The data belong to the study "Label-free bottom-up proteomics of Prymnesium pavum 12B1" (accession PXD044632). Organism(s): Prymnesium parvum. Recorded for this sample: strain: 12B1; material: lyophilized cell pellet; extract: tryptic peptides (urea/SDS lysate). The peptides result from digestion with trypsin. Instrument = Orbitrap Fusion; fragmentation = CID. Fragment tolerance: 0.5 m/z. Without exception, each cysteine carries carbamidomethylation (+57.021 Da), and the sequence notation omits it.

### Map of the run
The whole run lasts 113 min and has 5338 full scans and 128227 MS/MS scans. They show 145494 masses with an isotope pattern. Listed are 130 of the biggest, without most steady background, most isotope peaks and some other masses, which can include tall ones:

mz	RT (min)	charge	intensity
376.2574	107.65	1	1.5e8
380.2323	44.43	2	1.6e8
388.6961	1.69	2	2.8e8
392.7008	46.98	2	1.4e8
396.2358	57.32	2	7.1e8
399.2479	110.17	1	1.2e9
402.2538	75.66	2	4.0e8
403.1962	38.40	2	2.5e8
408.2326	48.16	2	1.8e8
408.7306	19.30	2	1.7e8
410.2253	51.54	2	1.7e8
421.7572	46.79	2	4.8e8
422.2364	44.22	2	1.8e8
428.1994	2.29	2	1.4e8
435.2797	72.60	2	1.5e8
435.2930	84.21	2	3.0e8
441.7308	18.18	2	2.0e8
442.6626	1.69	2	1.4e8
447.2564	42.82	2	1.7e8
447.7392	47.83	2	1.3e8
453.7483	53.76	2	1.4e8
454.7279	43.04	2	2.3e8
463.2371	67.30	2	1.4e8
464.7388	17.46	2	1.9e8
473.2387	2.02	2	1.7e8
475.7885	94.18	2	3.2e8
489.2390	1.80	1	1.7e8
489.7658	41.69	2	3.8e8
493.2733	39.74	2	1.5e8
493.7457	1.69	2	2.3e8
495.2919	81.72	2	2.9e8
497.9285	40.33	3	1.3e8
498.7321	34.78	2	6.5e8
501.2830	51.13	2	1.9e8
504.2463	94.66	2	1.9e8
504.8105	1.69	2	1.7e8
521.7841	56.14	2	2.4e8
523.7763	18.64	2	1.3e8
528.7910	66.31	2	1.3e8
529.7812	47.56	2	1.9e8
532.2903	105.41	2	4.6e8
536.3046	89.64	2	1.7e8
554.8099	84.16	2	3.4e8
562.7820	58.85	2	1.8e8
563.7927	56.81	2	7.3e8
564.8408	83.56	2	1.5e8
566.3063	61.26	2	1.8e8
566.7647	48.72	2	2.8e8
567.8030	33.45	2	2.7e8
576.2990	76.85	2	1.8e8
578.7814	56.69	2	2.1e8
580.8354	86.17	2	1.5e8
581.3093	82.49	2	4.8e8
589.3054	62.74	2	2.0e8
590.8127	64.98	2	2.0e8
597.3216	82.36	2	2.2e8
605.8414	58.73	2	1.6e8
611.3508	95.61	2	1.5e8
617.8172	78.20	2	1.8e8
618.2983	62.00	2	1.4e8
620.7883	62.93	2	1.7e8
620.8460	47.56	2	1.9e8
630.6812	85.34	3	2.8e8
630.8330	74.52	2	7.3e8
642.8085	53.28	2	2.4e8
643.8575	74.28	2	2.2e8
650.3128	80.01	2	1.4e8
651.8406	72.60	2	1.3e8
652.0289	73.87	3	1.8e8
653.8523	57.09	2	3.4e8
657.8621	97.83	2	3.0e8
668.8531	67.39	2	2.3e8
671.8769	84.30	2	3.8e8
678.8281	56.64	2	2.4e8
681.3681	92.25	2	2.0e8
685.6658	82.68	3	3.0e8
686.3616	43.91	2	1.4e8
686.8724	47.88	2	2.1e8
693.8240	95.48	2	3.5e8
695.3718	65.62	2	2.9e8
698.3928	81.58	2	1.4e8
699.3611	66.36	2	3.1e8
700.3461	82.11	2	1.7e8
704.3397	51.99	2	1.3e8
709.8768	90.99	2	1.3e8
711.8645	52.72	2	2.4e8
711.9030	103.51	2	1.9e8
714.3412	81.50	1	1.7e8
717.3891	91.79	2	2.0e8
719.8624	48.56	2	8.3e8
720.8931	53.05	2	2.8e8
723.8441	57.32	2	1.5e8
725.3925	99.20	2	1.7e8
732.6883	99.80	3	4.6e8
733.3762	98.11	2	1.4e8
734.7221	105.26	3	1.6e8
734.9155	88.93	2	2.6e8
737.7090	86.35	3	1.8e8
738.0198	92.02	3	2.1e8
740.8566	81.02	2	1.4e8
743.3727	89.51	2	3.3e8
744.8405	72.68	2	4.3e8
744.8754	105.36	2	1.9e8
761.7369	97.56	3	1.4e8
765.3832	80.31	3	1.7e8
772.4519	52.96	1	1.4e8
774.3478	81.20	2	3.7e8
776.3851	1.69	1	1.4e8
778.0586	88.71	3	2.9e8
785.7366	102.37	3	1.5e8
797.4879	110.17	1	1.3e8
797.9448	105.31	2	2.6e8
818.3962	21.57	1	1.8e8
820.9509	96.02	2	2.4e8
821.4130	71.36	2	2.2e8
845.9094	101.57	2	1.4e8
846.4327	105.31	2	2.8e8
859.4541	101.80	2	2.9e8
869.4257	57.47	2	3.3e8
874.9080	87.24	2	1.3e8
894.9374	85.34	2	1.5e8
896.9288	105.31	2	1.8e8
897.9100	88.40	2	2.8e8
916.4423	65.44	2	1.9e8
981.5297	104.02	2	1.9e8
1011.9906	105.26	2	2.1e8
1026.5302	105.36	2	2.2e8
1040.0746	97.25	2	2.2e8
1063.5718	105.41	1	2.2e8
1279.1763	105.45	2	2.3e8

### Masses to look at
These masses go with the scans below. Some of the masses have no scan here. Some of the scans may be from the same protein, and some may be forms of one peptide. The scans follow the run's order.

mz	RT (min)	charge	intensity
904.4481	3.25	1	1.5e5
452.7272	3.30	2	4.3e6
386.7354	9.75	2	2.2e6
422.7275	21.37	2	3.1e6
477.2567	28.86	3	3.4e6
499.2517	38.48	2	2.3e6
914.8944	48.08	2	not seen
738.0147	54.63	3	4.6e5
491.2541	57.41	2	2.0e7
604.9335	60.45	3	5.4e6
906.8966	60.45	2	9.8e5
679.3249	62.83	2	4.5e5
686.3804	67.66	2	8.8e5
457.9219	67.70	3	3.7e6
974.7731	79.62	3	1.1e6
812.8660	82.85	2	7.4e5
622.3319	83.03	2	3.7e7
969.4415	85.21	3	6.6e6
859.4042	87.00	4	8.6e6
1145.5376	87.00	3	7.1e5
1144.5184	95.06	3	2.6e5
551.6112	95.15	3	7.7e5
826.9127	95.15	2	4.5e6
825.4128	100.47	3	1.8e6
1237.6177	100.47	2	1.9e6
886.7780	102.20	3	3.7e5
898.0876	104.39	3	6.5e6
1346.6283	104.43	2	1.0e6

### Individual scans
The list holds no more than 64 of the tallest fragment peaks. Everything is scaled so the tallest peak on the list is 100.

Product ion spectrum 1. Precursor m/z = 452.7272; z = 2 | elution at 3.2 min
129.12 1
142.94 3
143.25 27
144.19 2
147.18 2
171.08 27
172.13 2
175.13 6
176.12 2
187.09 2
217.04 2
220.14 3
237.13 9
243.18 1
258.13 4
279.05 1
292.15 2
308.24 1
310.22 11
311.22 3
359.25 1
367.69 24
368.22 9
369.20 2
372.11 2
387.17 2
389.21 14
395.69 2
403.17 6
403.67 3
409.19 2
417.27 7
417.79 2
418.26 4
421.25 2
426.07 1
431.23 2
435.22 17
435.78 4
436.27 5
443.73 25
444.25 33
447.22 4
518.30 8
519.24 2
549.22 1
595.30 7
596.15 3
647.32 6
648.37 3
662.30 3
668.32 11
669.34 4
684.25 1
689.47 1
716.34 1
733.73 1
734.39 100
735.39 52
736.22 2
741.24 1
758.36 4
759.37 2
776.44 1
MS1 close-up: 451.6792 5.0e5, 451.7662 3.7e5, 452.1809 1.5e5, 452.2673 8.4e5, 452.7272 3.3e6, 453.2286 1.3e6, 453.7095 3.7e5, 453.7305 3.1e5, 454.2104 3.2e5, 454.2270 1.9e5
Fragment annotation:
- 734.39: y6
- 735.39: y6 isotope
- 143.25: a2
- 171.08: b2
- 443.73: prec-H2O^2+
- 367.69: y6^2+
- 310.22: y2
- 518.30: y4
- 595.30: b6
- 417.27: y7^2+
- 647.32: y5
- 258.13: b3
- 758.36: b7
- 447.22: y3
- 596.15: b6 isotope
- 648.37: y5 isotope
- 147.18: y1
- 759.37: b7 isotope
- 387.17: b4
- 519.24: y4 isotope
Possible identities: {"AVSEAHYK": "99%"}

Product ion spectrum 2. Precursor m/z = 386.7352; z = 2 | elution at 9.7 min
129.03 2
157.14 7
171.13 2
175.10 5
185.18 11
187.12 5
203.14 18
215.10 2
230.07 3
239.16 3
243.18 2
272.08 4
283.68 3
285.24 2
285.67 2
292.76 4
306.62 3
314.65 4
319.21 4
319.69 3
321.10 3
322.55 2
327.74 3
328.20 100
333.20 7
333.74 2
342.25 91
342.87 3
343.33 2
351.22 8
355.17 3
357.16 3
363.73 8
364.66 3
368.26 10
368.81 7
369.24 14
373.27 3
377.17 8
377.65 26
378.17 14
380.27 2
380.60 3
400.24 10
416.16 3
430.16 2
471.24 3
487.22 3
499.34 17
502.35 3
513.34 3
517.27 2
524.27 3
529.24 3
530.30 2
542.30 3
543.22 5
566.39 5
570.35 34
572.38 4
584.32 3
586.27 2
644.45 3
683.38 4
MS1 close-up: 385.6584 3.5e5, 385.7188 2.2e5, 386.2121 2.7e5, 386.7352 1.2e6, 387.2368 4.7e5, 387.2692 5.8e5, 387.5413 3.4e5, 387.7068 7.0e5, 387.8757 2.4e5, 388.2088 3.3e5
Fragment annotation:
- 342.25: b6^2+
- 570.35: b5
- 377.65: prec-H2O^2+
- 203.14: y2
- 499.34: b4
- 185.18: y2-H2O
- 400.24: b3
- 683.38: b6
- 373.27: y4
- 285.24: b2
Possible identities: {"RKDVALA": "95%"}

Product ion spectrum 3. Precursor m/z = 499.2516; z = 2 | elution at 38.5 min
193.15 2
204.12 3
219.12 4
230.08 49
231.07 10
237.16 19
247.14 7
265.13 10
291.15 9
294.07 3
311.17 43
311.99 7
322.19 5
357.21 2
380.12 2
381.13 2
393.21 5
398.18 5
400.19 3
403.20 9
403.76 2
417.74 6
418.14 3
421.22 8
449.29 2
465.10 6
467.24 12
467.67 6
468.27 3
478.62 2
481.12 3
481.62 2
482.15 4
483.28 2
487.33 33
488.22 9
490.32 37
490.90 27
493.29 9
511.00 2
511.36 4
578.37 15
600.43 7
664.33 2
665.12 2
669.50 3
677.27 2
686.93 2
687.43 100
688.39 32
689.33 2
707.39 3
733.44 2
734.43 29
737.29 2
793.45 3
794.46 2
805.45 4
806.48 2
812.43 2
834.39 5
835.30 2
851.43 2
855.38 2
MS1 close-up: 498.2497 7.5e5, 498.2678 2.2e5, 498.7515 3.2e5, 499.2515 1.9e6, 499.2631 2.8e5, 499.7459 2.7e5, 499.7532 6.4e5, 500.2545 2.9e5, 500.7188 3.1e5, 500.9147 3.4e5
Fragment annotation:
- 687.43: y7
- 311.17: b2
- 490.32: prec-H2O^2+
- 487.33: y5
- 688.39: y7 isotope
- 493.29: b4-H2O
- 488.22: y5 isotope
- 291.15: y3
- 600.43: y6
- 417.74: y8^2+
- 398.18: b3
- 511.36: b4
- 204.12: y2
- 707.39: b6
- 669.50: y7-H2O
- 794.46: b7
- 380.12: b3-H2O
- 851.43: b8
Possible identities: {"YM(+15.99)SLPVSGK": "99%"}

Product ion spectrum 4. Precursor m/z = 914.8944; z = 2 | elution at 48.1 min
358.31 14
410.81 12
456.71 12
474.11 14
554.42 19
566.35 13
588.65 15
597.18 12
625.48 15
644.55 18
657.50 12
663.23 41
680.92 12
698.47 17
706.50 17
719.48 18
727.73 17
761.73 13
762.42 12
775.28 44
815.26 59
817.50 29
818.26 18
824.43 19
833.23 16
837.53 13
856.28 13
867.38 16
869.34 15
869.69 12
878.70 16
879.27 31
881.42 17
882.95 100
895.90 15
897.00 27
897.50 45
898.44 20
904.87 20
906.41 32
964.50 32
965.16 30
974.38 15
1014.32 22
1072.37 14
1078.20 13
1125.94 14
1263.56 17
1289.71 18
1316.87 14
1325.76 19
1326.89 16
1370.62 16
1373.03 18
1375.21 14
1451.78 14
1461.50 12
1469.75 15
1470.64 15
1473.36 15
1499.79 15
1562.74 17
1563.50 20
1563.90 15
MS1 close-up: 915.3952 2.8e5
Fragment annotation:
- 815.26: b7
- 1014.32: y9
- 554.42: b5
- 1562.74: y14
- 1370.62: b12
- 1469.75: b13
- 1470.64: b13 isotope
- 1461.50: y13
Possible identities: {"HETADM(+15.99)NTFSYGVANR": "90%"}

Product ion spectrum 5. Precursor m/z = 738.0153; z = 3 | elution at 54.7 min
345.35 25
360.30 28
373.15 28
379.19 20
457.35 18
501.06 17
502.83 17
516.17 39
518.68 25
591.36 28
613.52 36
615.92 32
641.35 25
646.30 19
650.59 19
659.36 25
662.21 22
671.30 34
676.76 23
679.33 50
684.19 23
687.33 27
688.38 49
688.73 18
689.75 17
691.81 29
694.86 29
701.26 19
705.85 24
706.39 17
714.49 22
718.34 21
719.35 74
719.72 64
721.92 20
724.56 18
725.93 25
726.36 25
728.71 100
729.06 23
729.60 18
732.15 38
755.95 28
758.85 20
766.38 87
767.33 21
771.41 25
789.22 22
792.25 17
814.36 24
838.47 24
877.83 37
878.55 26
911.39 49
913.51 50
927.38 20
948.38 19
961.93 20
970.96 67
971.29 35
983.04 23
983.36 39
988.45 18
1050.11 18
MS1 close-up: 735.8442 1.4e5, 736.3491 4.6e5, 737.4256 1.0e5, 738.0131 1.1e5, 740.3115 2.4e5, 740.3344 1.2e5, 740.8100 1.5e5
Fragment annotation:
- 766.38: y7
- 970.96: y17^2+
- 679.33: y6
- 913.51: y8
- 516.17: y5
- 732.15: prec-H2O^3+
- 877.83: b16^2+
- 360.30: y3
- 838.47: b8 or y15^2+
- 650.59: b12^2+
- 457.35: y8^2+
- 1050.11: y19^2+
Possible identities: {"LTGKHETADMNTFSYGVANR": "99%"}

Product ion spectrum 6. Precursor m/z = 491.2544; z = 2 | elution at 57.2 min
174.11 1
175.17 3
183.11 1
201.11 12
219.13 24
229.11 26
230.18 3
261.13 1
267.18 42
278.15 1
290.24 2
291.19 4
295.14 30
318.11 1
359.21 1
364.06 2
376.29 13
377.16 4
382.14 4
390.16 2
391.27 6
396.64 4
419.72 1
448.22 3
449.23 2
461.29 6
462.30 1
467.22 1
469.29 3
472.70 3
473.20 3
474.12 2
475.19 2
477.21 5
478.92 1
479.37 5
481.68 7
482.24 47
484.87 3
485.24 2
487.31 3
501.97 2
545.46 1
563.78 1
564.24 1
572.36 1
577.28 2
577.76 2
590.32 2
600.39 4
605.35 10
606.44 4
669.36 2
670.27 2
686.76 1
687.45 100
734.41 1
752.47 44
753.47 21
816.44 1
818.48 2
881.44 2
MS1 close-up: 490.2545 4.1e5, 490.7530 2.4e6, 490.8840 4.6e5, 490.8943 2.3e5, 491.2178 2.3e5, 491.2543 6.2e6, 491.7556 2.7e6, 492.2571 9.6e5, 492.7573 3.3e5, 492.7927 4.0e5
Relative to scan 3, this peptide measures about 15.99 Da lighter. The peaks in common include scan 3's y3, y5, y6 and y7. Shifted by that mass: that scan's b2 to 295.14, b3 to 382.14.
Fragment annotation:
- 687.45: y7
- 482.24: prec-H2O^2+
- 267.18: a2
- 295.14: b2
- 477.21: b4-H2O
- 382.14: b3
- 600.39: y6
- 291.19: y3
- 469.29: y5-H2O
- 487.31: y5
- 818.48: y8
Possible identities: {"YMSLPVSGK": "99%"}

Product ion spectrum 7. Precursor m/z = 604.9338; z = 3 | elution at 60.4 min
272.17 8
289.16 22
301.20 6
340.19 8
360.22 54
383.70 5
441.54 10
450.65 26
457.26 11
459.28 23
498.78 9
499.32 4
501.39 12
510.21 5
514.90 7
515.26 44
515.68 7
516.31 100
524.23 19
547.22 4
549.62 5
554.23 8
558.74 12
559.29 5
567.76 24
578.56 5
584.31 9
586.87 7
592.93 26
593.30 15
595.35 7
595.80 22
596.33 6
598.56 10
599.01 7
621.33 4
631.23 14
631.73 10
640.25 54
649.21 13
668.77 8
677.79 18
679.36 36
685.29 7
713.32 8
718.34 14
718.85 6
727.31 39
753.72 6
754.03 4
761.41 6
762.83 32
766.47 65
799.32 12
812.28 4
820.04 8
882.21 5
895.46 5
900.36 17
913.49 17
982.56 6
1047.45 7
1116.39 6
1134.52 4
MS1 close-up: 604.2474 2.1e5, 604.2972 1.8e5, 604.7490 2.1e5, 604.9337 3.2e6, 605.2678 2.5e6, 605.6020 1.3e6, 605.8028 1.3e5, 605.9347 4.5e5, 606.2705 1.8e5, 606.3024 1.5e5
Compared with scan 5, the neutral mass is about 399.24 Da lighter. Recurring here: that scan's y3, y5, y6, y7, y8 and y8^2+. Moved by the same mass, divided by the ion's charge: scan 5's b12^2+ to 450.65 (b8^2+ here), b16^2+ to 677.79 (b12^2+ here).
Fragment annotation:
- 516.31: y5
- 766.47: y7
- 360.22: y3
- 640.25: b11-H2O^2+
- 515.26: b9-H2O^2+
- 727.31: b13^2+
- 679.36: y6
- 762.83: b14^2+
- 450.65: b8^2+
- 567.76: b10^2+
- 459.28: y4
- 289.16: y2
- 524.23: b9^2+
- 677.79: b12^2+
- 900.36: b8
- 913.49: y8
- 718.34: b13-H2O^2+
- 649.21: b11^2+
- 558.74: b10-H2O^2+
- 799.32: b7
- 457.26: y8^2+
- 498.78: y9-H2O^2+
- 340.19: a3 or y6^2+
- 668.77: b12-H2O^2+
- 820.04: b15^2+
- 554.23: b5
- 272.17: y2-NH3
- 1047.45: b9
- 685.29: b6
- 383.70: y7^2+
- 895.46: y8-H2O
- 1134.52: b10
- 621.33: y11-H2O^2+
Possible identities: {"HETADMNTFSYGVANR": "99%"}

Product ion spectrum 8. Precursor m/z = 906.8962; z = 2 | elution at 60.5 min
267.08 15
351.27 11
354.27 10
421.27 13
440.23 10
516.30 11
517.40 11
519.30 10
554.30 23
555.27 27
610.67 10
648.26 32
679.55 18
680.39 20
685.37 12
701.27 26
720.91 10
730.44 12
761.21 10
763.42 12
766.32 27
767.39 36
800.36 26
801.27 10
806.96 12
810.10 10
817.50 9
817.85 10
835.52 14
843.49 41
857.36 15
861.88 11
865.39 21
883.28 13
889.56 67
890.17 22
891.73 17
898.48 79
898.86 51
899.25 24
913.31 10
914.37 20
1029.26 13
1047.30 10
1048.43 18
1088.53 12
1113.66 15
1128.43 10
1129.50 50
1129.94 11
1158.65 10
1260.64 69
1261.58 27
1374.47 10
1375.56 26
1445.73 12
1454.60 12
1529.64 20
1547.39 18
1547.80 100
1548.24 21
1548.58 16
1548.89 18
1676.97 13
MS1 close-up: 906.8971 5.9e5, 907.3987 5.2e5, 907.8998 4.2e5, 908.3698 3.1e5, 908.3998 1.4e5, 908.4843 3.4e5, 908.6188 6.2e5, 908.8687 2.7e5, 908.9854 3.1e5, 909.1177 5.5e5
Same neutral mass as scan 7, in a different charge state and at about the same time. Shared peaks include that scan's b5, b6, b9, y5, y6, y7 and y8.
Fragment annotation:
- 898.86: prec-NH3^2+
- 766.32: y7
- 554.30: b5
- 1529.64: y14-NH3
- 679.55: y6
- 267.08: b2
- 1029.26: b9-H2O
- 883.28: b8-NH3
- 421.27: b4-H2O
- 685.37: b6
- 1445.73: y13
- 516.30: y5
- 1374.47: y12
- 913.31: y8
- 1047.30: b9
- 1128.43: y10
Possible identities: {"HETADMNTFSYGVANR": "99%"}

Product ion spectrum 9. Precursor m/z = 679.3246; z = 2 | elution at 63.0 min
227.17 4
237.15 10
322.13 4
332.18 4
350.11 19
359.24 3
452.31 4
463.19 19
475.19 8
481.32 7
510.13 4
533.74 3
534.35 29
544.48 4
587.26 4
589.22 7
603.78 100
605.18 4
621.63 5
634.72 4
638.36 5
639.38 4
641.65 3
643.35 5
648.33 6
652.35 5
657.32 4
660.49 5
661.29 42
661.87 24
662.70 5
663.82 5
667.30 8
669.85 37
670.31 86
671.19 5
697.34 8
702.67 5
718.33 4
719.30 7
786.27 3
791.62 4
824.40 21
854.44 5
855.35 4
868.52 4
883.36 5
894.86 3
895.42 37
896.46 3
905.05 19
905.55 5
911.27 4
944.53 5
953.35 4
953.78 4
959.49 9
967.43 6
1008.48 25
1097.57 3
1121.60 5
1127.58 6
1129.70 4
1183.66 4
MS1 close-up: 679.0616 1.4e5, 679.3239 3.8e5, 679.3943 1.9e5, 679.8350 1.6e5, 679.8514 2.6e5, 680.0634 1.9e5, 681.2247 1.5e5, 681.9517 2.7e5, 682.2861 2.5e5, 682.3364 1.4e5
Fragment annotation:
- 670.31: prec-H2O^2+
- 661.29: y6
- 895.42: y8
- 534.35: b5
- 1008.48: y9
- 824.40: y7
- 463.19: b4
- 350.11: b3
- 237.15: b2
- 475.19: y4
- 697.34: b6
- 1121.60: y10
- 643.35: y6-H2O
- 883.36: b8
- 1183.66: b11
- 332.18: b3-H2O
- 587.26: y5-NH3
- 896.46: y8 isotope
Possible identities: {"(+27.99)-AHILAYGEGNER": "80%", "something else": "20%"}

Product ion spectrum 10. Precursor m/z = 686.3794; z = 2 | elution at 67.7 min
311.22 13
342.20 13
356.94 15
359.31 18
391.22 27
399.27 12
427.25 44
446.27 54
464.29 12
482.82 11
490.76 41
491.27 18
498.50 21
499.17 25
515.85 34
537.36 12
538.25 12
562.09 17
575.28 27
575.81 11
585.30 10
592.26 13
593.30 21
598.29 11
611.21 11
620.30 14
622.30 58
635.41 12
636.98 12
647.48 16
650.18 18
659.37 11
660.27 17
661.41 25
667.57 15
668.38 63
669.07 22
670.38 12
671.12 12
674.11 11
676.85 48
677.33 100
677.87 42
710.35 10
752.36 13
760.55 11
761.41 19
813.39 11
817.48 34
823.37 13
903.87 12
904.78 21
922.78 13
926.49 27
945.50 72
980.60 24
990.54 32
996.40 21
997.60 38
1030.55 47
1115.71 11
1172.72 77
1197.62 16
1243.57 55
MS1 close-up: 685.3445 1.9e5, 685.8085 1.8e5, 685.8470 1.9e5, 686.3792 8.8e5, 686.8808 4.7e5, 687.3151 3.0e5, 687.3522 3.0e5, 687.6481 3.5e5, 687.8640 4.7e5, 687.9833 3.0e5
Fragment annotation:
- 677.33: prec-H2O^2+
- 1172.72: y11
- 945.50: y8
- 622.30: y12^2+
- 1243.57: y12
- 446.27: y4
- 427.25: b5
- 817.48: y7
- 575.28: y5
- 926.49: b9
- 359.31: y3
- 1197.62: b12
- 342.20: y3-NH3
- 537.36: b6-H2O
- 670.38: y6-H2O
- 399.27: a5
- 1115.71: y10
Possible identities: {"KAGGIQEIESAIR": "99%"}

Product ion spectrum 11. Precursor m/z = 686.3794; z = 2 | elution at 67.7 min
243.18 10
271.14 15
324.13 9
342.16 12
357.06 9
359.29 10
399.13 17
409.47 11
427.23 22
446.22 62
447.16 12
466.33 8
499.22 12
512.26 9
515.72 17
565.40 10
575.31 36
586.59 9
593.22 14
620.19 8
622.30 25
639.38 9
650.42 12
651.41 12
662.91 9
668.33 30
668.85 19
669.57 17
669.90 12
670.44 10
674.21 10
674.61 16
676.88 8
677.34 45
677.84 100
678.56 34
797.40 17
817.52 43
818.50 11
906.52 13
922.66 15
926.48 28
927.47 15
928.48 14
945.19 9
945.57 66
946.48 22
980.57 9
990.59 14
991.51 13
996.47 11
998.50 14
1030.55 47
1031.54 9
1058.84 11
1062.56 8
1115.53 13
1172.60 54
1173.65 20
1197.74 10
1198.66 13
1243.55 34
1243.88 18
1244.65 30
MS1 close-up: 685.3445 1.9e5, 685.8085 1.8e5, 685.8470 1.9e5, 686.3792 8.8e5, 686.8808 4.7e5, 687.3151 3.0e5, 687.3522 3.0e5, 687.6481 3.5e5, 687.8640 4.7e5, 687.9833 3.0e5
Same precursor as scan 10 and at about the same time. The peaks in common include scan 10's y4, y5, y7, y8, y10, y11, y12 and y12^2+.
Fragment annotation:
- 677.84: prec-H2O^2+
- 945.57: y8
- 446.22: y4
- 1172.60: y11
- 817.52: y7
- 575.31: y5
- 1243.55: y12
- 926.48: b9
- 622.30: y12^2+
- 946.48: y8 isotope
- 427.23: b5
- 1173.65: y11 isotope
- 797.40: b8
- 271.14: y2-NH3
- 1115.53: y10
- 342.16: y3-NH3
- 447.16: y4 isotope
- 996.47: b10-NH3
- 818.50: y7 isotope
- 1197.74: b12
- 359.29: y3
Possible identities: {"KAGGIQEIESAIR": "99%"}

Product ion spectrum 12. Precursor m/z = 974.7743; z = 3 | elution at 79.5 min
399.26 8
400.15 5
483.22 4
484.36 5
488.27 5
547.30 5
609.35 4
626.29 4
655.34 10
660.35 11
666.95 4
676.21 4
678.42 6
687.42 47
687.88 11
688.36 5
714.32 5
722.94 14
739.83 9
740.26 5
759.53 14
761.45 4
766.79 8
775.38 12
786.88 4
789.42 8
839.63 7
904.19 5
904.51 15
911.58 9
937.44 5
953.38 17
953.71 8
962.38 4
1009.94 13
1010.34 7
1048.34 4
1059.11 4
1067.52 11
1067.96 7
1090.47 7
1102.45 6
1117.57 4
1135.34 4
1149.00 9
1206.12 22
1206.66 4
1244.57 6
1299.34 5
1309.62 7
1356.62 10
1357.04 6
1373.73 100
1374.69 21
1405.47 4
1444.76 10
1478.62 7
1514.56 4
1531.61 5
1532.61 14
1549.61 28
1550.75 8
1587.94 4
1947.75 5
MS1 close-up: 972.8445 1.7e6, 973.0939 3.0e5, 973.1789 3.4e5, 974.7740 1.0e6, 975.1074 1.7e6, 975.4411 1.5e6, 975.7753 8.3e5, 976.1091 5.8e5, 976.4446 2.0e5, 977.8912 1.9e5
Fragment annotation:
- 1373.73: y12
- 687.42: y12^2+
- 1549.61: b14
- 1206.12: y22^2+
- 904.51: b7
- 722.94: y13^2+
- 759.53: y6
- 1009.94: y19^2+
- 775.38: b14^2+
- 1067.52: y20^2+
- 660.35: y5
- 1356.62: y24^2+
- 1444.76: y13
- 739.83: b13^2+
- 1149.00: y21^2+
- 789.42: b6
- 1550.75: b14 isotope
- 1090.47: y9
- 1478.62: b13
- 488.27: y8^2+
- 1299.34: y23^2+
- 484.36: a4
- 547.30: y4
- 1947.75: b18
- 1531.61: b14-H2O
- 1048.34: b9
- 609.35: b5-NH3
- 786.88: y14^2+
- 626.29: b5
- 1117.57: b10-H2O
- 761.45: a6
Possible identities: {"LPDWNYDGSSTNQAPGEDSEVIM(+15.99)KPR": "99%"}

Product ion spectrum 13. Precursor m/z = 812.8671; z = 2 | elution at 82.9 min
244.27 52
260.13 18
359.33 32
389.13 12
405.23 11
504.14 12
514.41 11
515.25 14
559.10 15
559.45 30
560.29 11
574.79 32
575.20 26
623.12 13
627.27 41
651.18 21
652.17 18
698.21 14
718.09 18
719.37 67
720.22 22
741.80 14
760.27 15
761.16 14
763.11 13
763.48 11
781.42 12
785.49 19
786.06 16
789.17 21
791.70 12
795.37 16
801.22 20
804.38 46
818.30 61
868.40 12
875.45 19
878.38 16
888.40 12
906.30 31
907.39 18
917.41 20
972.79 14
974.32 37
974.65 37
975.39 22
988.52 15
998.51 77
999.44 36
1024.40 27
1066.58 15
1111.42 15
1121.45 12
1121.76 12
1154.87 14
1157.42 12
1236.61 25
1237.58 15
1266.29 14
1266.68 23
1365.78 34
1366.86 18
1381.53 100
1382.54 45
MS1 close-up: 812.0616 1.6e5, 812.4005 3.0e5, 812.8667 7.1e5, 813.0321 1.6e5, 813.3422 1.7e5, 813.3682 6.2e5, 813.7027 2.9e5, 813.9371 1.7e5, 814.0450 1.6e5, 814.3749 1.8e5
Fragment annotation:
- 1381.53: b12
- 719.37: y6
- 818.30: y7
- 244.27: y2
- 1382.54: b12 isotope
- 974.65: y9
- 1365.78: y12
- 359.33: y3
- 906.30: b8
- 559.45: y5
- 1236.61: y11
- 1266.68: b11
- 720.22: y6 isotope
- 651.18: b5
- 917.41: y8
- 907.39: b8 isotope
- 260.13: b2
- 1366.86: y12 isotope
- 1066.58: b9
- 1237.58: y11 isotope
- 389.13: b3
- 1121.76: y10
- 504.14: b4
- 888.40: b8-H2O
- 560.29: y5 isotope
- 763.48: y13^2+
Possible identities: {"VCEDFGVVCSIDPK": "99%"}

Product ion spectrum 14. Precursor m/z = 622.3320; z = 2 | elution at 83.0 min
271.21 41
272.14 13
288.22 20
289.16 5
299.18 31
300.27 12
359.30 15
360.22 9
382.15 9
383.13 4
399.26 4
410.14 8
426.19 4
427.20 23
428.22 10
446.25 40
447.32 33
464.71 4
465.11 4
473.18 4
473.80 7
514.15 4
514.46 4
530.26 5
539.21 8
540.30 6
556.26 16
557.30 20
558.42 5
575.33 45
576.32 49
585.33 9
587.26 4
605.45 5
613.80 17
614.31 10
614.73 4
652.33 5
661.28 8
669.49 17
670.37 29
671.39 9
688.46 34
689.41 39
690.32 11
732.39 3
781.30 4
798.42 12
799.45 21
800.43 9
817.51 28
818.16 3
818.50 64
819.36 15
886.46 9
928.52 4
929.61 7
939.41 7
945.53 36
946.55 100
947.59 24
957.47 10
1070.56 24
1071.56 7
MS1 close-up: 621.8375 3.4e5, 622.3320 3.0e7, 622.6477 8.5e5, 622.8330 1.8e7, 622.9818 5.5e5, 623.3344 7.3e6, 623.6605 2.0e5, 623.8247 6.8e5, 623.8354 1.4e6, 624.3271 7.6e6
Compared with scan 10, the neutral mass is about 128.09 Da lighter. The peaks in common include that scan's y3, y4, y5, y7 and y8. Moved by the same mass: that scan's b5 to 299.18 (b4 here), b9 to 798.42 (b8 here).
Fragment annotation:
- 575.33: y5
- 271.21: a4 or y2-NH3
- 446.25: y4
- 945.53: y8
- 688.46: y6
- 299.18: b4
- 670.37: y6-H2O
- 817.51: y7
- 427.20: b5
- 799.45: y7-H2O
- 288.22: y2
- 557.30: y5-H2O
- 669.49: b7
- 556.26: b6
- 359.30: y3
- 798.42: b8
- 410.14: b5-NH3
- 539.21: b6-NH3
- 939.41: b10-NH3
- 652.33: b7-NH3
- 399.26: a5
- 781.30: b8-NH3
- 473.18: y8^2+
Possible identities: {"AGGIQEIESAIR": "99%"}

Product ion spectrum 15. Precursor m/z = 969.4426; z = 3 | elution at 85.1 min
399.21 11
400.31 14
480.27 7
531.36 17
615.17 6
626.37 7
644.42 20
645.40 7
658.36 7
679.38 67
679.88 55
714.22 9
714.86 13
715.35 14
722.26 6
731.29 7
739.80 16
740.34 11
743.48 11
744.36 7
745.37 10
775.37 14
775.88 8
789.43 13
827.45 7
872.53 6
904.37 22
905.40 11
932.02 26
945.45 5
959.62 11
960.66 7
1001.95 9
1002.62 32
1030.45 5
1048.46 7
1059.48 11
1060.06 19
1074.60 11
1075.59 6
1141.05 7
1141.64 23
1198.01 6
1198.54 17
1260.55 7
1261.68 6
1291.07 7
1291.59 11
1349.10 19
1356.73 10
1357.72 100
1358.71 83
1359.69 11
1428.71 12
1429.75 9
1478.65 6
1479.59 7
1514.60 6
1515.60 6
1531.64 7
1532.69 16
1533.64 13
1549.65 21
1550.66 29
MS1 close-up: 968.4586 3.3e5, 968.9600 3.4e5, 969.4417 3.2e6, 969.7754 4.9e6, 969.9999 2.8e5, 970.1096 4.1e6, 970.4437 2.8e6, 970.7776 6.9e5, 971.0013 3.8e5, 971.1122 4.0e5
Relative to scan 12, the neutral mass is about 16.00 Da lighter. Shared peaks include scan 12's b6, b7, b9, b13, b13^2+, b14 and b14^2+. Moved by the same mass, divided by the ion's charge: that scan's y4 to 531.36, y5 to 644.42, y6 to 743.48, y8^2+ to 480.27, y9 to 1074.60.
Fragment annotation:
- 1357.72: y12
- 1358.71: y12 isotope
- 679.38: y12^2+
- 932.02: y25^3+
- 904.37: b7
- 1549.65: b14
- 644.42: y5
- 1349.10: y24^2+
- 531.36: y4
- 1198.54: y22^2+
- 1532.69: b14-NH3
- 739.80: b13^2+
- 715.35: y13^2+
- 775.37: b14^2+
- 400.31: y3
- 789.43: b6
- 1533.64: b14-NH3 isotope
- 1428.71: y13
- 1059.48: y20^2+
- 959.62: y8
- 905.40: b7 isotope
- 1074.60: y9
- 743.48: y6
- 1001.95: y19^2+
- 1429.75: y13 isotope
- 645.40: y5 isotope
- 1141.05: y21^2+
- 960.66: y8 isotope
- 744.36: y6 isotope
- 1531.64: b14-H2O
- 1260.55: y11
- 1479.59: b13 isotope
- 480.27: y8^2+
- 1291.07: y23^2+
- 1048.46: b9
- 1075.59: y9 isotope
- 1478.65: b13
- 872.53: y7
- 1261.68: y11 isotope
- 1030.45: b9-H2O
Possible identities: {"LPDWNYDGSSTNQAPGEDSEVIMKPR": "99%"}

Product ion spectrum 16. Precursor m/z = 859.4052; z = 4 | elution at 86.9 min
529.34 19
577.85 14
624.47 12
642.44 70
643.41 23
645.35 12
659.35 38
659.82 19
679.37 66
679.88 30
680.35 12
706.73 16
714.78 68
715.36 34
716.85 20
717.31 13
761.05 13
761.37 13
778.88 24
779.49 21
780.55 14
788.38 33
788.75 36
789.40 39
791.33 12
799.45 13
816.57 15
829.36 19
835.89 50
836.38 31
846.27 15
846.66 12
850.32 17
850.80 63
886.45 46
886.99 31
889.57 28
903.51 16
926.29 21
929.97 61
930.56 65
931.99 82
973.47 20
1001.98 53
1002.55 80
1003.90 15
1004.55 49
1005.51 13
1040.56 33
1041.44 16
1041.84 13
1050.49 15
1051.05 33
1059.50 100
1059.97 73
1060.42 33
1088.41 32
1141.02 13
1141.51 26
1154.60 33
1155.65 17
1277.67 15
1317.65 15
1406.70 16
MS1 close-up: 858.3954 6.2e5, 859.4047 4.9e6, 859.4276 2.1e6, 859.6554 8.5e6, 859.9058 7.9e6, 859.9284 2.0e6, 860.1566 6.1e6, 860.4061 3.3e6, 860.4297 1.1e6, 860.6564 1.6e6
Relative to scan 15, this peptide measures about 528.29 Da heavier. Shared peaks include scan 15's y12^2+, y19^2+, y20^2+, y21^2+ and y25^3+. Shifted by that mass, divided by the ion's charge: that scan's b6 to 1317.65 (b11 here), b13^2+ to 1003.90 (b18^2+ here).
Fragment annotation:
- 1059.50: y20^2+
- 931.99: y25^3+
- 642.44: b6
- 679.37: y12^2+
- 929.97: y17^2+
- 1001.98: y19^2+
- 835.89: y15^2+
- 886.45: y16^2+
- 659.35: b11^2+
- 1154.60: b10
- 1040.56: b9
- 1088.41: b20^2+ or y29^3+
- 1141.51: y21^2+
- 778.88: y14^2+
- 643.41: b6 isotope
- 716.85: b12^2+
- 973.47: y18^2+
- 529.34: b5
- 1155.65: b10 isotope
- 1041.44: b9 isotope
- 1317.65: b11
- 1003.90: b18^2+
- 577.85: b10^2+
- 761.37: y21^3+
- 624.47: b6-H2O
Possible identities: {"ATLDKLPDWNYDGSSTNQAPGEDSEVIMKPR": "99%"}

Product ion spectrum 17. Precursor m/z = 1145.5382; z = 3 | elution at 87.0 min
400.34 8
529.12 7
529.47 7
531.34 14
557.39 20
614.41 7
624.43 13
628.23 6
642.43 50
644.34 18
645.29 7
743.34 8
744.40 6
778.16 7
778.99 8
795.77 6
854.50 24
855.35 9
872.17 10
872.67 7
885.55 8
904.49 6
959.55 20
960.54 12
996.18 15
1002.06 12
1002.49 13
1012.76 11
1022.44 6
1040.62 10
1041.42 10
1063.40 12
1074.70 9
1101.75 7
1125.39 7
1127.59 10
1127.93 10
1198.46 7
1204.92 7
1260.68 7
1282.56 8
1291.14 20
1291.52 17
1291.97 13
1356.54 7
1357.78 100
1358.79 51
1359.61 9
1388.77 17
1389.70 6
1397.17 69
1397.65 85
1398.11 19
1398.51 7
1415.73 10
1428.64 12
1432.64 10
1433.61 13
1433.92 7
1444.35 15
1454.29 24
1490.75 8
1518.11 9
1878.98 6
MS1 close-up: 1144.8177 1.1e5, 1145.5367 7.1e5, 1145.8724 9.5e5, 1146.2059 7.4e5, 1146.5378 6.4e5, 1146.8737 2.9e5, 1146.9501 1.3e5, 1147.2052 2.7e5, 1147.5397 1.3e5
Same neutral mass as scan 16, in a different charge state and at about the same time. Recurring here: that scan's b5, b6, b9, y14^2+ and y19^2+.
Fragment annotation:
- 1357.78: y12
- 1397.17: y25^2+
- 1358.79: y12 isotope
- 642.43: b6
- 854.50: b8
- 959.55: y8
- 1291.14: y23^2+
- 644.34: y5
- 531.34: y4
- 624.43: b6-H2O
- 960.54: y8 isotope
- 1428.64: y13
- 1002.06: y19^2+
- 1432.64: b12
- 1415.73: b12-NH3
- 1040.62: b9
- 1074.70: y9
- 1518.11: b28^2+ or y27^2+
- 855.35: b8 isotope
- 400.34: y3
- 743.34: y6
- 778.99: y14^2+
- 529.47: b5
- 645.29: y5 isotope
- 1260.68: y11
- 872.67: y7
- 1878.98: b17
Possible identities: {"ATLDKLPDWNYDGSSTNQAPGEDSEVIMKPR": "99%"}

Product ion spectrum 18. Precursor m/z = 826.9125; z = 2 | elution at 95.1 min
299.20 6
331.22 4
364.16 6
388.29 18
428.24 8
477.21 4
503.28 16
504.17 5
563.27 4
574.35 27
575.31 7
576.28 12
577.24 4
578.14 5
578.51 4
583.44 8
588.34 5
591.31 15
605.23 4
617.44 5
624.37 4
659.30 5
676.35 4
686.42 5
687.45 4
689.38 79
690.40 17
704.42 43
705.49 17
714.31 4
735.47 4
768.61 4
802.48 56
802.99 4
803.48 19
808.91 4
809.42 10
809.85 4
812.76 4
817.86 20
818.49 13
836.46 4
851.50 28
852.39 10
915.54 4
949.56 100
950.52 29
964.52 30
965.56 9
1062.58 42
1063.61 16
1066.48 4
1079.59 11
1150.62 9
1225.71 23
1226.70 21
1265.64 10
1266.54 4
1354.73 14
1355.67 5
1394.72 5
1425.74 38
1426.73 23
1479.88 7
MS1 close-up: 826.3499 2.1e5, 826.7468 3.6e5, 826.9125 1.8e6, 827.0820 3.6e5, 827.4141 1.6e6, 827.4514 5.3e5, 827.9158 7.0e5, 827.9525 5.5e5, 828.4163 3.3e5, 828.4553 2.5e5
Fragment annotation:
- 949.56: y9
- 689.38: y7
- 802.48: y8
- 704.42: b6
- 1062.58: y10
- 1425.74: y13
- 964.52: b8
- 950.52: y9 isotope
- 851.50: b7
- 574.35: y6 or b5-NH3
- 1225.71: y11
- 1426.73: y13 isotope
- 1226.70: y11 isotope
- 817.86: prec-H2O^2+
- 388.29: y4
- 705.49: b6 isotope
- 690.40: y7 isotope
- 503.28: y5
- 1063.61: y10 isotope
- 591.31: b5
- 1354.73: y12
- 1079.59: b9
- 852.39: b7 isotope
- 1265.64: b11
- 1150.62: b10
- 965.56: b8 isotope
- 428.24: b4
- 299.20: b3
- 1355.67: y12 isotope
- 504.17: y5 isotope
- 686.42: b6-H2O
- 1266.54: b11 isotope
- 563.27: a5
- 331.22: y3
- 676.35: a6
Possible identities: {"VQAEYLFIDADGGVR": "99%"}

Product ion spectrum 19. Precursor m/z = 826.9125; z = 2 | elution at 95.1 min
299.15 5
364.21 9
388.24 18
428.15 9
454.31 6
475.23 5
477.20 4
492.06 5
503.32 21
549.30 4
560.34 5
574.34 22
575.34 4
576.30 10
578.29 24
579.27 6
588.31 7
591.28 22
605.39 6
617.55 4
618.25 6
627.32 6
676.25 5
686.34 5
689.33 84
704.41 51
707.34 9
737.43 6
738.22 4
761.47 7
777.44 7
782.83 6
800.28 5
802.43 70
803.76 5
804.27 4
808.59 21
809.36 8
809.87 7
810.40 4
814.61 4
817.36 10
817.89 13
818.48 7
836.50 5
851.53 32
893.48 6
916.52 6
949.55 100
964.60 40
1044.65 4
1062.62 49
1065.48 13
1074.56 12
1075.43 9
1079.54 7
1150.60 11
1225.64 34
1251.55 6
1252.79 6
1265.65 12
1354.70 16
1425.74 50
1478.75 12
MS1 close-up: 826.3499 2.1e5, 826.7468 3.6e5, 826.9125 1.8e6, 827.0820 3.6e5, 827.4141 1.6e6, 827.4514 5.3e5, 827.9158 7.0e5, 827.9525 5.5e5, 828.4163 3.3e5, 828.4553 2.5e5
Same precursor as scan 18 and at about the same time. The peaks in common include that scan's y5, y7, y8, y9, y10, y11, y12 and y13.
Fragment annotation:
- 949.55: y9
- 689.33: y7
- 802.43: y8
- 704.41: b6
- 1425.74: y13
- 1062.62: y10
- 964.60: b8
- 1225.64: y11
- 851.53: b7
- 591.28: b5
- 574.34: y6
- 503.32: y5
- 388.24: y4
- 1354.70: y12
- 817.89: prec-H2O^2+
- 1478.75: b14
- 1265.65: b11
- 1150.60: b10
- 428.15: b4
- 1079.54: b9
- 777.44: y14^2+
- 299.15: b3
- 686.34: b6-H2O
- 475.23: y9^2+
- 575.34: y6 isotope
- 1044.65: y10-H2O
Possible identities: {"VQAEYLFIDADGGVR": "99%"}

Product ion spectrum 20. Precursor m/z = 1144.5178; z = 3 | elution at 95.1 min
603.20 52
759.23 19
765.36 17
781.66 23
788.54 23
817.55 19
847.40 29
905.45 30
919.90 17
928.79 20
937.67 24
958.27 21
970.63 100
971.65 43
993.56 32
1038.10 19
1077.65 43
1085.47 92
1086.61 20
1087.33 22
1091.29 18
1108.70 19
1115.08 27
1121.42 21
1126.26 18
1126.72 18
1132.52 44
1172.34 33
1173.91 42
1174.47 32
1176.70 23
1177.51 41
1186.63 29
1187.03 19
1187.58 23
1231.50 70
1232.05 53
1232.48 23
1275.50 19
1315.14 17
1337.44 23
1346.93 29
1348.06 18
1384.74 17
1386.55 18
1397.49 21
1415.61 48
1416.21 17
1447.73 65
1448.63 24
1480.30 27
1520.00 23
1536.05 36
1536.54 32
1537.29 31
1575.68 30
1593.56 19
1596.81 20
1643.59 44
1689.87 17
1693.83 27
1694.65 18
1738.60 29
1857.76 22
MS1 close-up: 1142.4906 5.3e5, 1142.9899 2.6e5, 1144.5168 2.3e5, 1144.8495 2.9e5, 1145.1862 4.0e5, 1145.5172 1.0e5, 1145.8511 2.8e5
Fragment annotation:
- 970.63: y9
- 1085.47: y10
- 1231.50: b21^2+
- 1447.73: y13
- 603.20: y5
- 1415.61: b25^2+
- 1643.59: b29^2+
- 971.65: y9 isotope
- 1077.65: b9
- 1173.91: b20^2+
- 1536.05: b27^2+
- 1575.68: y14
- 847.40: b15^2+
- 1186.63: y11
- 1693.83: b15
- 1448.63: y13 isotope
- 1176.70: b10
- 788.54: y14^2+
- 1337.44: b23^2+
- 928.79: b16^2+
- 1086.61: y10 isotope
- 759.23: y7
- 817.55: b7
- 1593.56: b28^2+
- 1275.50: b11
- 1694.65: b15 isotope
- 919.90: y16^2+ or b16-H2O^2+
Possible identities: {"RPSSNCDPYVVTSMVYQTCTDPNGVELDVK": "99%"}

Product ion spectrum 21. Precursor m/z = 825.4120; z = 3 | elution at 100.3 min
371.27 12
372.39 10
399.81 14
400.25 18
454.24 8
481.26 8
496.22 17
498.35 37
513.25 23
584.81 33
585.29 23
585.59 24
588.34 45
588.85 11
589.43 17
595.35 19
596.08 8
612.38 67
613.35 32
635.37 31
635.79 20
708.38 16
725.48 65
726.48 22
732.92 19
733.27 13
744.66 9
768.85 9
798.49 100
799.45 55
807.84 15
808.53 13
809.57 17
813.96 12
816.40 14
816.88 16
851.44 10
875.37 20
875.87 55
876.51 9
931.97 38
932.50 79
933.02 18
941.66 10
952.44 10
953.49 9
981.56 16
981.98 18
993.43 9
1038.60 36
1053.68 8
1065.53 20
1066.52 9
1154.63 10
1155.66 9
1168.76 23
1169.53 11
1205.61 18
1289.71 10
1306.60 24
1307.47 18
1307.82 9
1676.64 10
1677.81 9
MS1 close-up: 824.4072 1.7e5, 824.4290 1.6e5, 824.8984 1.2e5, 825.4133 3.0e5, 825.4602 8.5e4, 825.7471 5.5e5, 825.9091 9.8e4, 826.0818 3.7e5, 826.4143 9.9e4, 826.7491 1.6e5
Fragment annotation:
- 798.49: y7
- 612.38: b6
- 725.48: b7
- 799.45: y7 isotope
- 875.87: y16^2+
- 588.34: y5
- 931.97: y17^2+
- 584.81: y11^2+
- 613.35: b6 isotope
- 635.37: y12^2+
- 1306.60: b12
- 1168.76: y11
- 513.25: b5
- 726.48: b7 isotope
- 595.35: b6-NH3
- 400.25: b4
- 981.98: y18^2+
- 1205.61: b11
- 1307.47: b12 isotope
- 809.57: b8-NH3
- 496.22: b5-NH3
- 399.81: y7^2+
- 808.53: b8-H2O
- 941.66: b9
- 1289.71: b12-NH3
Possible identities: {"GDNILVLTDTYTPSGEPLPTNTR": "90%"}

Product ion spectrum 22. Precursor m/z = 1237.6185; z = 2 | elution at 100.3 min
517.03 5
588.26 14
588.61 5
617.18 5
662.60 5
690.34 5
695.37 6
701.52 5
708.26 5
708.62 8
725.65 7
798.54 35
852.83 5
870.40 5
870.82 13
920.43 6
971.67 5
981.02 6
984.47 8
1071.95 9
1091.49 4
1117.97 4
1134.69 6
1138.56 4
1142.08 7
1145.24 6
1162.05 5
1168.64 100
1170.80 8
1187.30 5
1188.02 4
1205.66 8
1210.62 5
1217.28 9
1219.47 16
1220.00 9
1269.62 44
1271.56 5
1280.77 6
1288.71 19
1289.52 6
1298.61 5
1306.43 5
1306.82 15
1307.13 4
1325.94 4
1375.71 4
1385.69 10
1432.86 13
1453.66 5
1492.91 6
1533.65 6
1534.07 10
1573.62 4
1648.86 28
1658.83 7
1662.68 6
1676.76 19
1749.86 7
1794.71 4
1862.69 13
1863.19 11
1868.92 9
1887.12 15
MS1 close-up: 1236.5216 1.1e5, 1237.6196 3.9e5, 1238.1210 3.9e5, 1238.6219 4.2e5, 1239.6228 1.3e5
Same neutral mass as scan 21, at another charge and at about the same time. Recurring here: that scan's b7, b11, b12, y5, y7 and y11.
Fragment annotation:
- 1168.64: y11
- 1269.62: y12
- 798.54: y7
- 1648.86: y15
- 1676.76: b16
- 1288.71: b12-H2O
- 1306.82: b12
- 1887.12: b18
- 588.26: y5
- 1862.69: y17
- 1432.86: y13
- 1385.69: b13-H2O
- 1534.07: y14
- 1868.92: b18-H2O
- 984.47: y9
- 1205.66: b11
- 1749.86: y16
- 725.65: b7
- 1658.83: b16-H2O
- 1289.52: b12-H2O isotope
- 701.52: y6
- 1375.71: a13
Possible identities: {"GDNILVLTDTYTPSGEPLPTNTR": "99%"}

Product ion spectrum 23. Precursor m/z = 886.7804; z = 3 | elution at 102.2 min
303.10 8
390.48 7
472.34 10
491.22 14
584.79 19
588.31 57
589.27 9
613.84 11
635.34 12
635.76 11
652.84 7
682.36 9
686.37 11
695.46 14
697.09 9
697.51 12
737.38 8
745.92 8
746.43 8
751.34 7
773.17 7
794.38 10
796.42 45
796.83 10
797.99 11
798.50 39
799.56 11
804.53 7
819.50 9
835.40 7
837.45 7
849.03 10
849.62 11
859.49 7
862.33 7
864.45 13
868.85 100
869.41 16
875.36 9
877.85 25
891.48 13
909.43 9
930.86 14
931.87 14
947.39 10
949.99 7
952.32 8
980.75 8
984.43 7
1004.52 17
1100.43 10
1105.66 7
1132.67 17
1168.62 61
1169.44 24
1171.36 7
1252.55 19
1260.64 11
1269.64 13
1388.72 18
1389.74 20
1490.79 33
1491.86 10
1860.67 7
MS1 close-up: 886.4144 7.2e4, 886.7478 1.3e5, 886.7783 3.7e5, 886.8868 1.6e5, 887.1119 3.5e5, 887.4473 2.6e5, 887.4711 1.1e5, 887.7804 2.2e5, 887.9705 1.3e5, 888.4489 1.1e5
Compared with scan 22, this peptide measures about 184.10 Da heavier. Recurring here: that scan's y5, y7, y9, y11 and y12. Moved by the same mass: that scan's b11 to 1389.74 (b12 here), b12 to 1490.79 (b13 here).
Fragment annotation:
- 1168.62: y11
- 588.31: y5
- 796.42: b7
- 798.50: y7
- 1490.79: b13
- 1169.44: y11 isotope
- 1389.74: b12
- 584.79: y11^2+
- 930.86: b17^2+
- 491.22: y4
- 695.46: b12^2+
- 891.48: b8-H2O
- 1269.64: y12
- 635.34: y12^2+
- 697.51: b6
- 613.84: b11^2+
- 686.37: b12-H2O^2+
- 799.56: y7 isotope
- 1491.86: b13 isotope
- 794.38: b14^2+
- 909.43: b8 or y8-H2O
- 875.36: y16^2+
- 589.27: y5 isotope
- 745.92: b13^2+
- 984.43: y9
Possible identities: {"(+27.99)-RGDNILVLTDTYTPSGEPLPTNTR": "60%", "something else": "40%"}

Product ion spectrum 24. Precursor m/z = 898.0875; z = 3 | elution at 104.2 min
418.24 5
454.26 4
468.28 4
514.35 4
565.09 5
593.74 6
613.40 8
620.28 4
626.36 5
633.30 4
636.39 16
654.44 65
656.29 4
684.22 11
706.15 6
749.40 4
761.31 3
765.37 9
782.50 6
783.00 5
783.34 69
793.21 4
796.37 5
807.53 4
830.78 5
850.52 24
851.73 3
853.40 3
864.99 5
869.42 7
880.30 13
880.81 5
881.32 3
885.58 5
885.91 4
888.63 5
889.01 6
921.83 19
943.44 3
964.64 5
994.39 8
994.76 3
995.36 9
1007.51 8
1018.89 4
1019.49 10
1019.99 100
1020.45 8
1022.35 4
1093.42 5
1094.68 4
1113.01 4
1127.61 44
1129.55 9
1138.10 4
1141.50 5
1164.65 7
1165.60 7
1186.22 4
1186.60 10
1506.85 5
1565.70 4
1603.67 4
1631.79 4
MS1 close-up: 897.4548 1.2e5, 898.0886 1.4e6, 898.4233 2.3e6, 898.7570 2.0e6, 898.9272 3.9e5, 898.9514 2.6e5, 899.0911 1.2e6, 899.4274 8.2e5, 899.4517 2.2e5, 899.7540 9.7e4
Fragment annotation:
- 1019.99: y20^2+
- 783.34: y15^2+
- 654.44: b6
- 1127.61: b11
- 850.52: b8
- 921.83: y18^2+
- 636.39: b6-H2O
- 1186.60: y11
- 1129.55: y10
- 994.39: b19^2+
- 869.42: y8
- 782.50: b16^2+
- 864.99: y16^2+
- 1141.50: y22^2+
- 1506.85: b15
- 964.64: b10
- 418.24: y4
- 1565.70: y15
- 468.28: b5
- 1113.01: y21^2+
- 1138.10: b22^2+
Possible identities: {"VTPLGWPVGGYPGPQGPYYCGAGADR": "90%"}

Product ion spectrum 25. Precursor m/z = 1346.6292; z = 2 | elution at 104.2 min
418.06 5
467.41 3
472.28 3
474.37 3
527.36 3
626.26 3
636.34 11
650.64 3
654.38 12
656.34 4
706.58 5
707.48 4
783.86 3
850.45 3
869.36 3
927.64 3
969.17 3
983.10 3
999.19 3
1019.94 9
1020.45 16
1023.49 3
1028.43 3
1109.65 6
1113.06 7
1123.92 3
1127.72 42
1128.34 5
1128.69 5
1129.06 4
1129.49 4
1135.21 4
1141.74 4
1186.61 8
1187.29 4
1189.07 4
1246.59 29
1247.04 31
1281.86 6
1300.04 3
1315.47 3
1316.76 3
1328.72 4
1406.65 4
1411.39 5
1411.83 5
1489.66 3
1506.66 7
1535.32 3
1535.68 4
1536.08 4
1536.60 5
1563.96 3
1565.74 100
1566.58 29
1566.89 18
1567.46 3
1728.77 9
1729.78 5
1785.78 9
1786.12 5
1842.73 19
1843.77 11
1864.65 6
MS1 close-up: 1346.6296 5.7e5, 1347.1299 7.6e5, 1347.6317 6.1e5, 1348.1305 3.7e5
Same neutral mass as scan 24, in a different charge state and at about the same time. Shared peaks include scan 24's b15, y4, y8, y11, y15, y20^2+, y21^2+ and y22^2+.
Fragment annotation:
- 1565.74: y15
- 1127.72: b11
- 1247.04: y24^2+
- 1566.58: y15 isotope
- 1842.73: y18
- 1020.45: y20^2+
- 654.38: b6
- 636.34: b6-H2O
- 1843.77: y18 isotope
- 1728.77: y16
- 1785.78: y17
- 1186.61: y11
- 1113.06: y21^2+
- 1506.66: b15
- 1281.86: b13
- 1109.65: b11-H2O
- 1729.78: y16 isotope
- 1411.83: y13
- 418.06: y4
- 1141.74: y22^2+
- 626.26: a6
- 1563.96: b16
- 1489.66: b15-NH3
- 472.28: y5-NH3
- 869.36: y8
- 850.45: b8
Possible identities: {"VTPLGWPVGGYPGPQGPYYCGAGADR": "99%"}

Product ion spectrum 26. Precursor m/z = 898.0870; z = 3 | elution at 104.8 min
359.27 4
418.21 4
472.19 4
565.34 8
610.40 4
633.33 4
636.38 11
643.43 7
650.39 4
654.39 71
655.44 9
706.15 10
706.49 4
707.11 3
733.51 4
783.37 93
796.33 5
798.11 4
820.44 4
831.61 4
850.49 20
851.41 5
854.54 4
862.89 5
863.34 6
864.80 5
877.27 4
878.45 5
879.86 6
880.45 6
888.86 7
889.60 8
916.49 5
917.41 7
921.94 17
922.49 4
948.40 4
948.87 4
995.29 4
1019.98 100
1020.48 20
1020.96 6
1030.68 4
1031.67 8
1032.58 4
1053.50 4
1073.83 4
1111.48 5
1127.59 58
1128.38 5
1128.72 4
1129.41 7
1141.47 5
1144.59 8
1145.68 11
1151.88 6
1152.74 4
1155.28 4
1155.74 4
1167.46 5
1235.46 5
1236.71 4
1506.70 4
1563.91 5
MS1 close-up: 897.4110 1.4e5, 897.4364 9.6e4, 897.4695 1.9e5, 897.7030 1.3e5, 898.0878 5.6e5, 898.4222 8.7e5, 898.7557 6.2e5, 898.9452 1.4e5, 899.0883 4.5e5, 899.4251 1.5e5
The same precursor as scan 24. The peaks in common include that scan's b15, y4, y10, y15^2+, y16^2+, y18^2+, y20^2+ and y22^2+.
Fragment annotation:
- 1019.98: y20^2+
- 783.37: y15^2+
- 654.39: b6
- 1127.59: b11
- 850.49: b8
- 921.94: y18^2+
- 636.38: b6-H2O
- 706.15: y7 or y13^2+
- 655.44: b6 isotope
- 565.34: y10^2+
- 1129.41: y10
- 864.80: y16^2+
- 1141.47: y22^2+
- 1111.48: y10-H2O
- 1563.91: b16
- 418.21: y4
- 1506.70: b15
- 472.19: y5-NH3
Possible identities: {"VTPLGWPVGGYPGPQGPYYCGAGADR": "90%"}

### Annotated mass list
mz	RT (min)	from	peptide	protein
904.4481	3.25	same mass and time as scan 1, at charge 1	AVSEAHYK	Glutamine synthetase (A0AB34JR10)
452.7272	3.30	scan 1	AVSEAHYK	Glutamine synthetase (A0AB34JR10)
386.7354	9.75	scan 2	RKDVALA	Glutamine synthetase (A0AB34JR10)
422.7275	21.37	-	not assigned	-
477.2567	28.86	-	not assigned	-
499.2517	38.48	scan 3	YM(+15.99)SLPVSGK	Glutamine synthetase (A0AB34JR10)
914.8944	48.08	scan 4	HETADM(+15.99)NTFSYGVANR	Glutamine synthetase (A0AB34JR10)
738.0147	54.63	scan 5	LTGKHETADMNTFSYGVANR	Glutamine synthetase (A0AB34JR10)
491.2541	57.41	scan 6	YMSLPVSGK	Glutamine synthetase (A0AB34JR10)
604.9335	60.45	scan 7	HETADMNTFSYGVANR	Glutamine synthetase (A0AB34JR10)
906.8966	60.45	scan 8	HETADMNTFSYGVANR	Glutamine synthetase (A0AB34JR10)
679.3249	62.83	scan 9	(+27.99)-AHILAYGEGNER (uncertain)	Glutamine synthetase (A0AB34JR10), if the peptide is right
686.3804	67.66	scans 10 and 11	KAGGIQEIESAIR	Glutamine synthetase (A0AB34JR10)
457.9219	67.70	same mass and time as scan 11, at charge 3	KAGGIQEIESAIR	Glutamine synthetase (A0AB34JR10)
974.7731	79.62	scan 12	LPDWNYDGSSTNQAPGEDSEVIM(+15.99)KPR	Glutamine synthetase (A0AB34JR10)
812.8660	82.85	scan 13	VCEDFGVVCSIDPK	Glutamine synthetase (A0AB34JR10)
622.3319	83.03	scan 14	AGGIQEIESAIR	Glutamine synthetase (A0AB34JR10)
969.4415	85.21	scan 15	LPDWNYDGSSTNQAPGEDSEVIMKPR	Glutamine synthetase (A0AB34JR10)
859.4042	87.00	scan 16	ATLDKLPDWNYDGSSTNQAPGEDSEVIMKPR	Glutamine synthetase (A0AB34JR10)
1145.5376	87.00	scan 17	ATLDKLPDWNYDGSSTNQAPGEDSEVIMKPR	Glutamine synthetase (A0AB34JR10)
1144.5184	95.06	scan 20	RPSSNCDPYVVTSMVYQTCTDPNGVELDVK	Glutamine synthetase (A0AB34JR10)
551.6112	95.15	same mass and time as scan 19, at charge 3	VQAEYLFIDADGGVR	Glutamine synthetase (A0AB34JR10)
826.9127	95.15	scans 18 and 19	VQAEYLFIDADGGVR	Glutamine synthetase (A0AB34JR10)
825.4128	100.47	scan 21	GDNILVLTDTYTPSGEPLPTNTR	Glutamine synthetase (A0AB34JR10)
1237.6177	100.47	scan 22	GDNILVLTDTYTPSGEPLPTNTR	Glutamine synthetase (A0AB34JR10)
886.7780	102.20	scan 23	(+27.99)-RGDNILVLTDTYTPSGEPLPTNTR (uncertain)	Glutamine synthetase (A0AB34JR10), if the peptide is right
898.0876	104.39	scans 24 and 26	VTPLGWPVGGYPGPQGPYYCGAGADR	Glutamine synthetase (A0AB34JR10)
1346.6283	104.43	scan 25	VTPLGWPVGGYPGPQGPYYCGAGADR	Glutamine synthetase (A0AB34JR10)

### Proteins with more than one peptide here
- Scans 1, 2, 3, 4, 5, 6, 7, 8, 10, 11, 12, 13, 14, 15, 16, 17, 18, 19, 20, 21, 22, 24, 25 and 26: 14 peptides of Glutamine synthetase (AB1Y20_018970, A0AB34JR10). These scans cover residues 43-66, 77-107, 117-139, 169-194, 199-206, 253-266, 288-300, 321-340 and 362-398 of its 398 residues. Scans 9 and 23 may belong here too.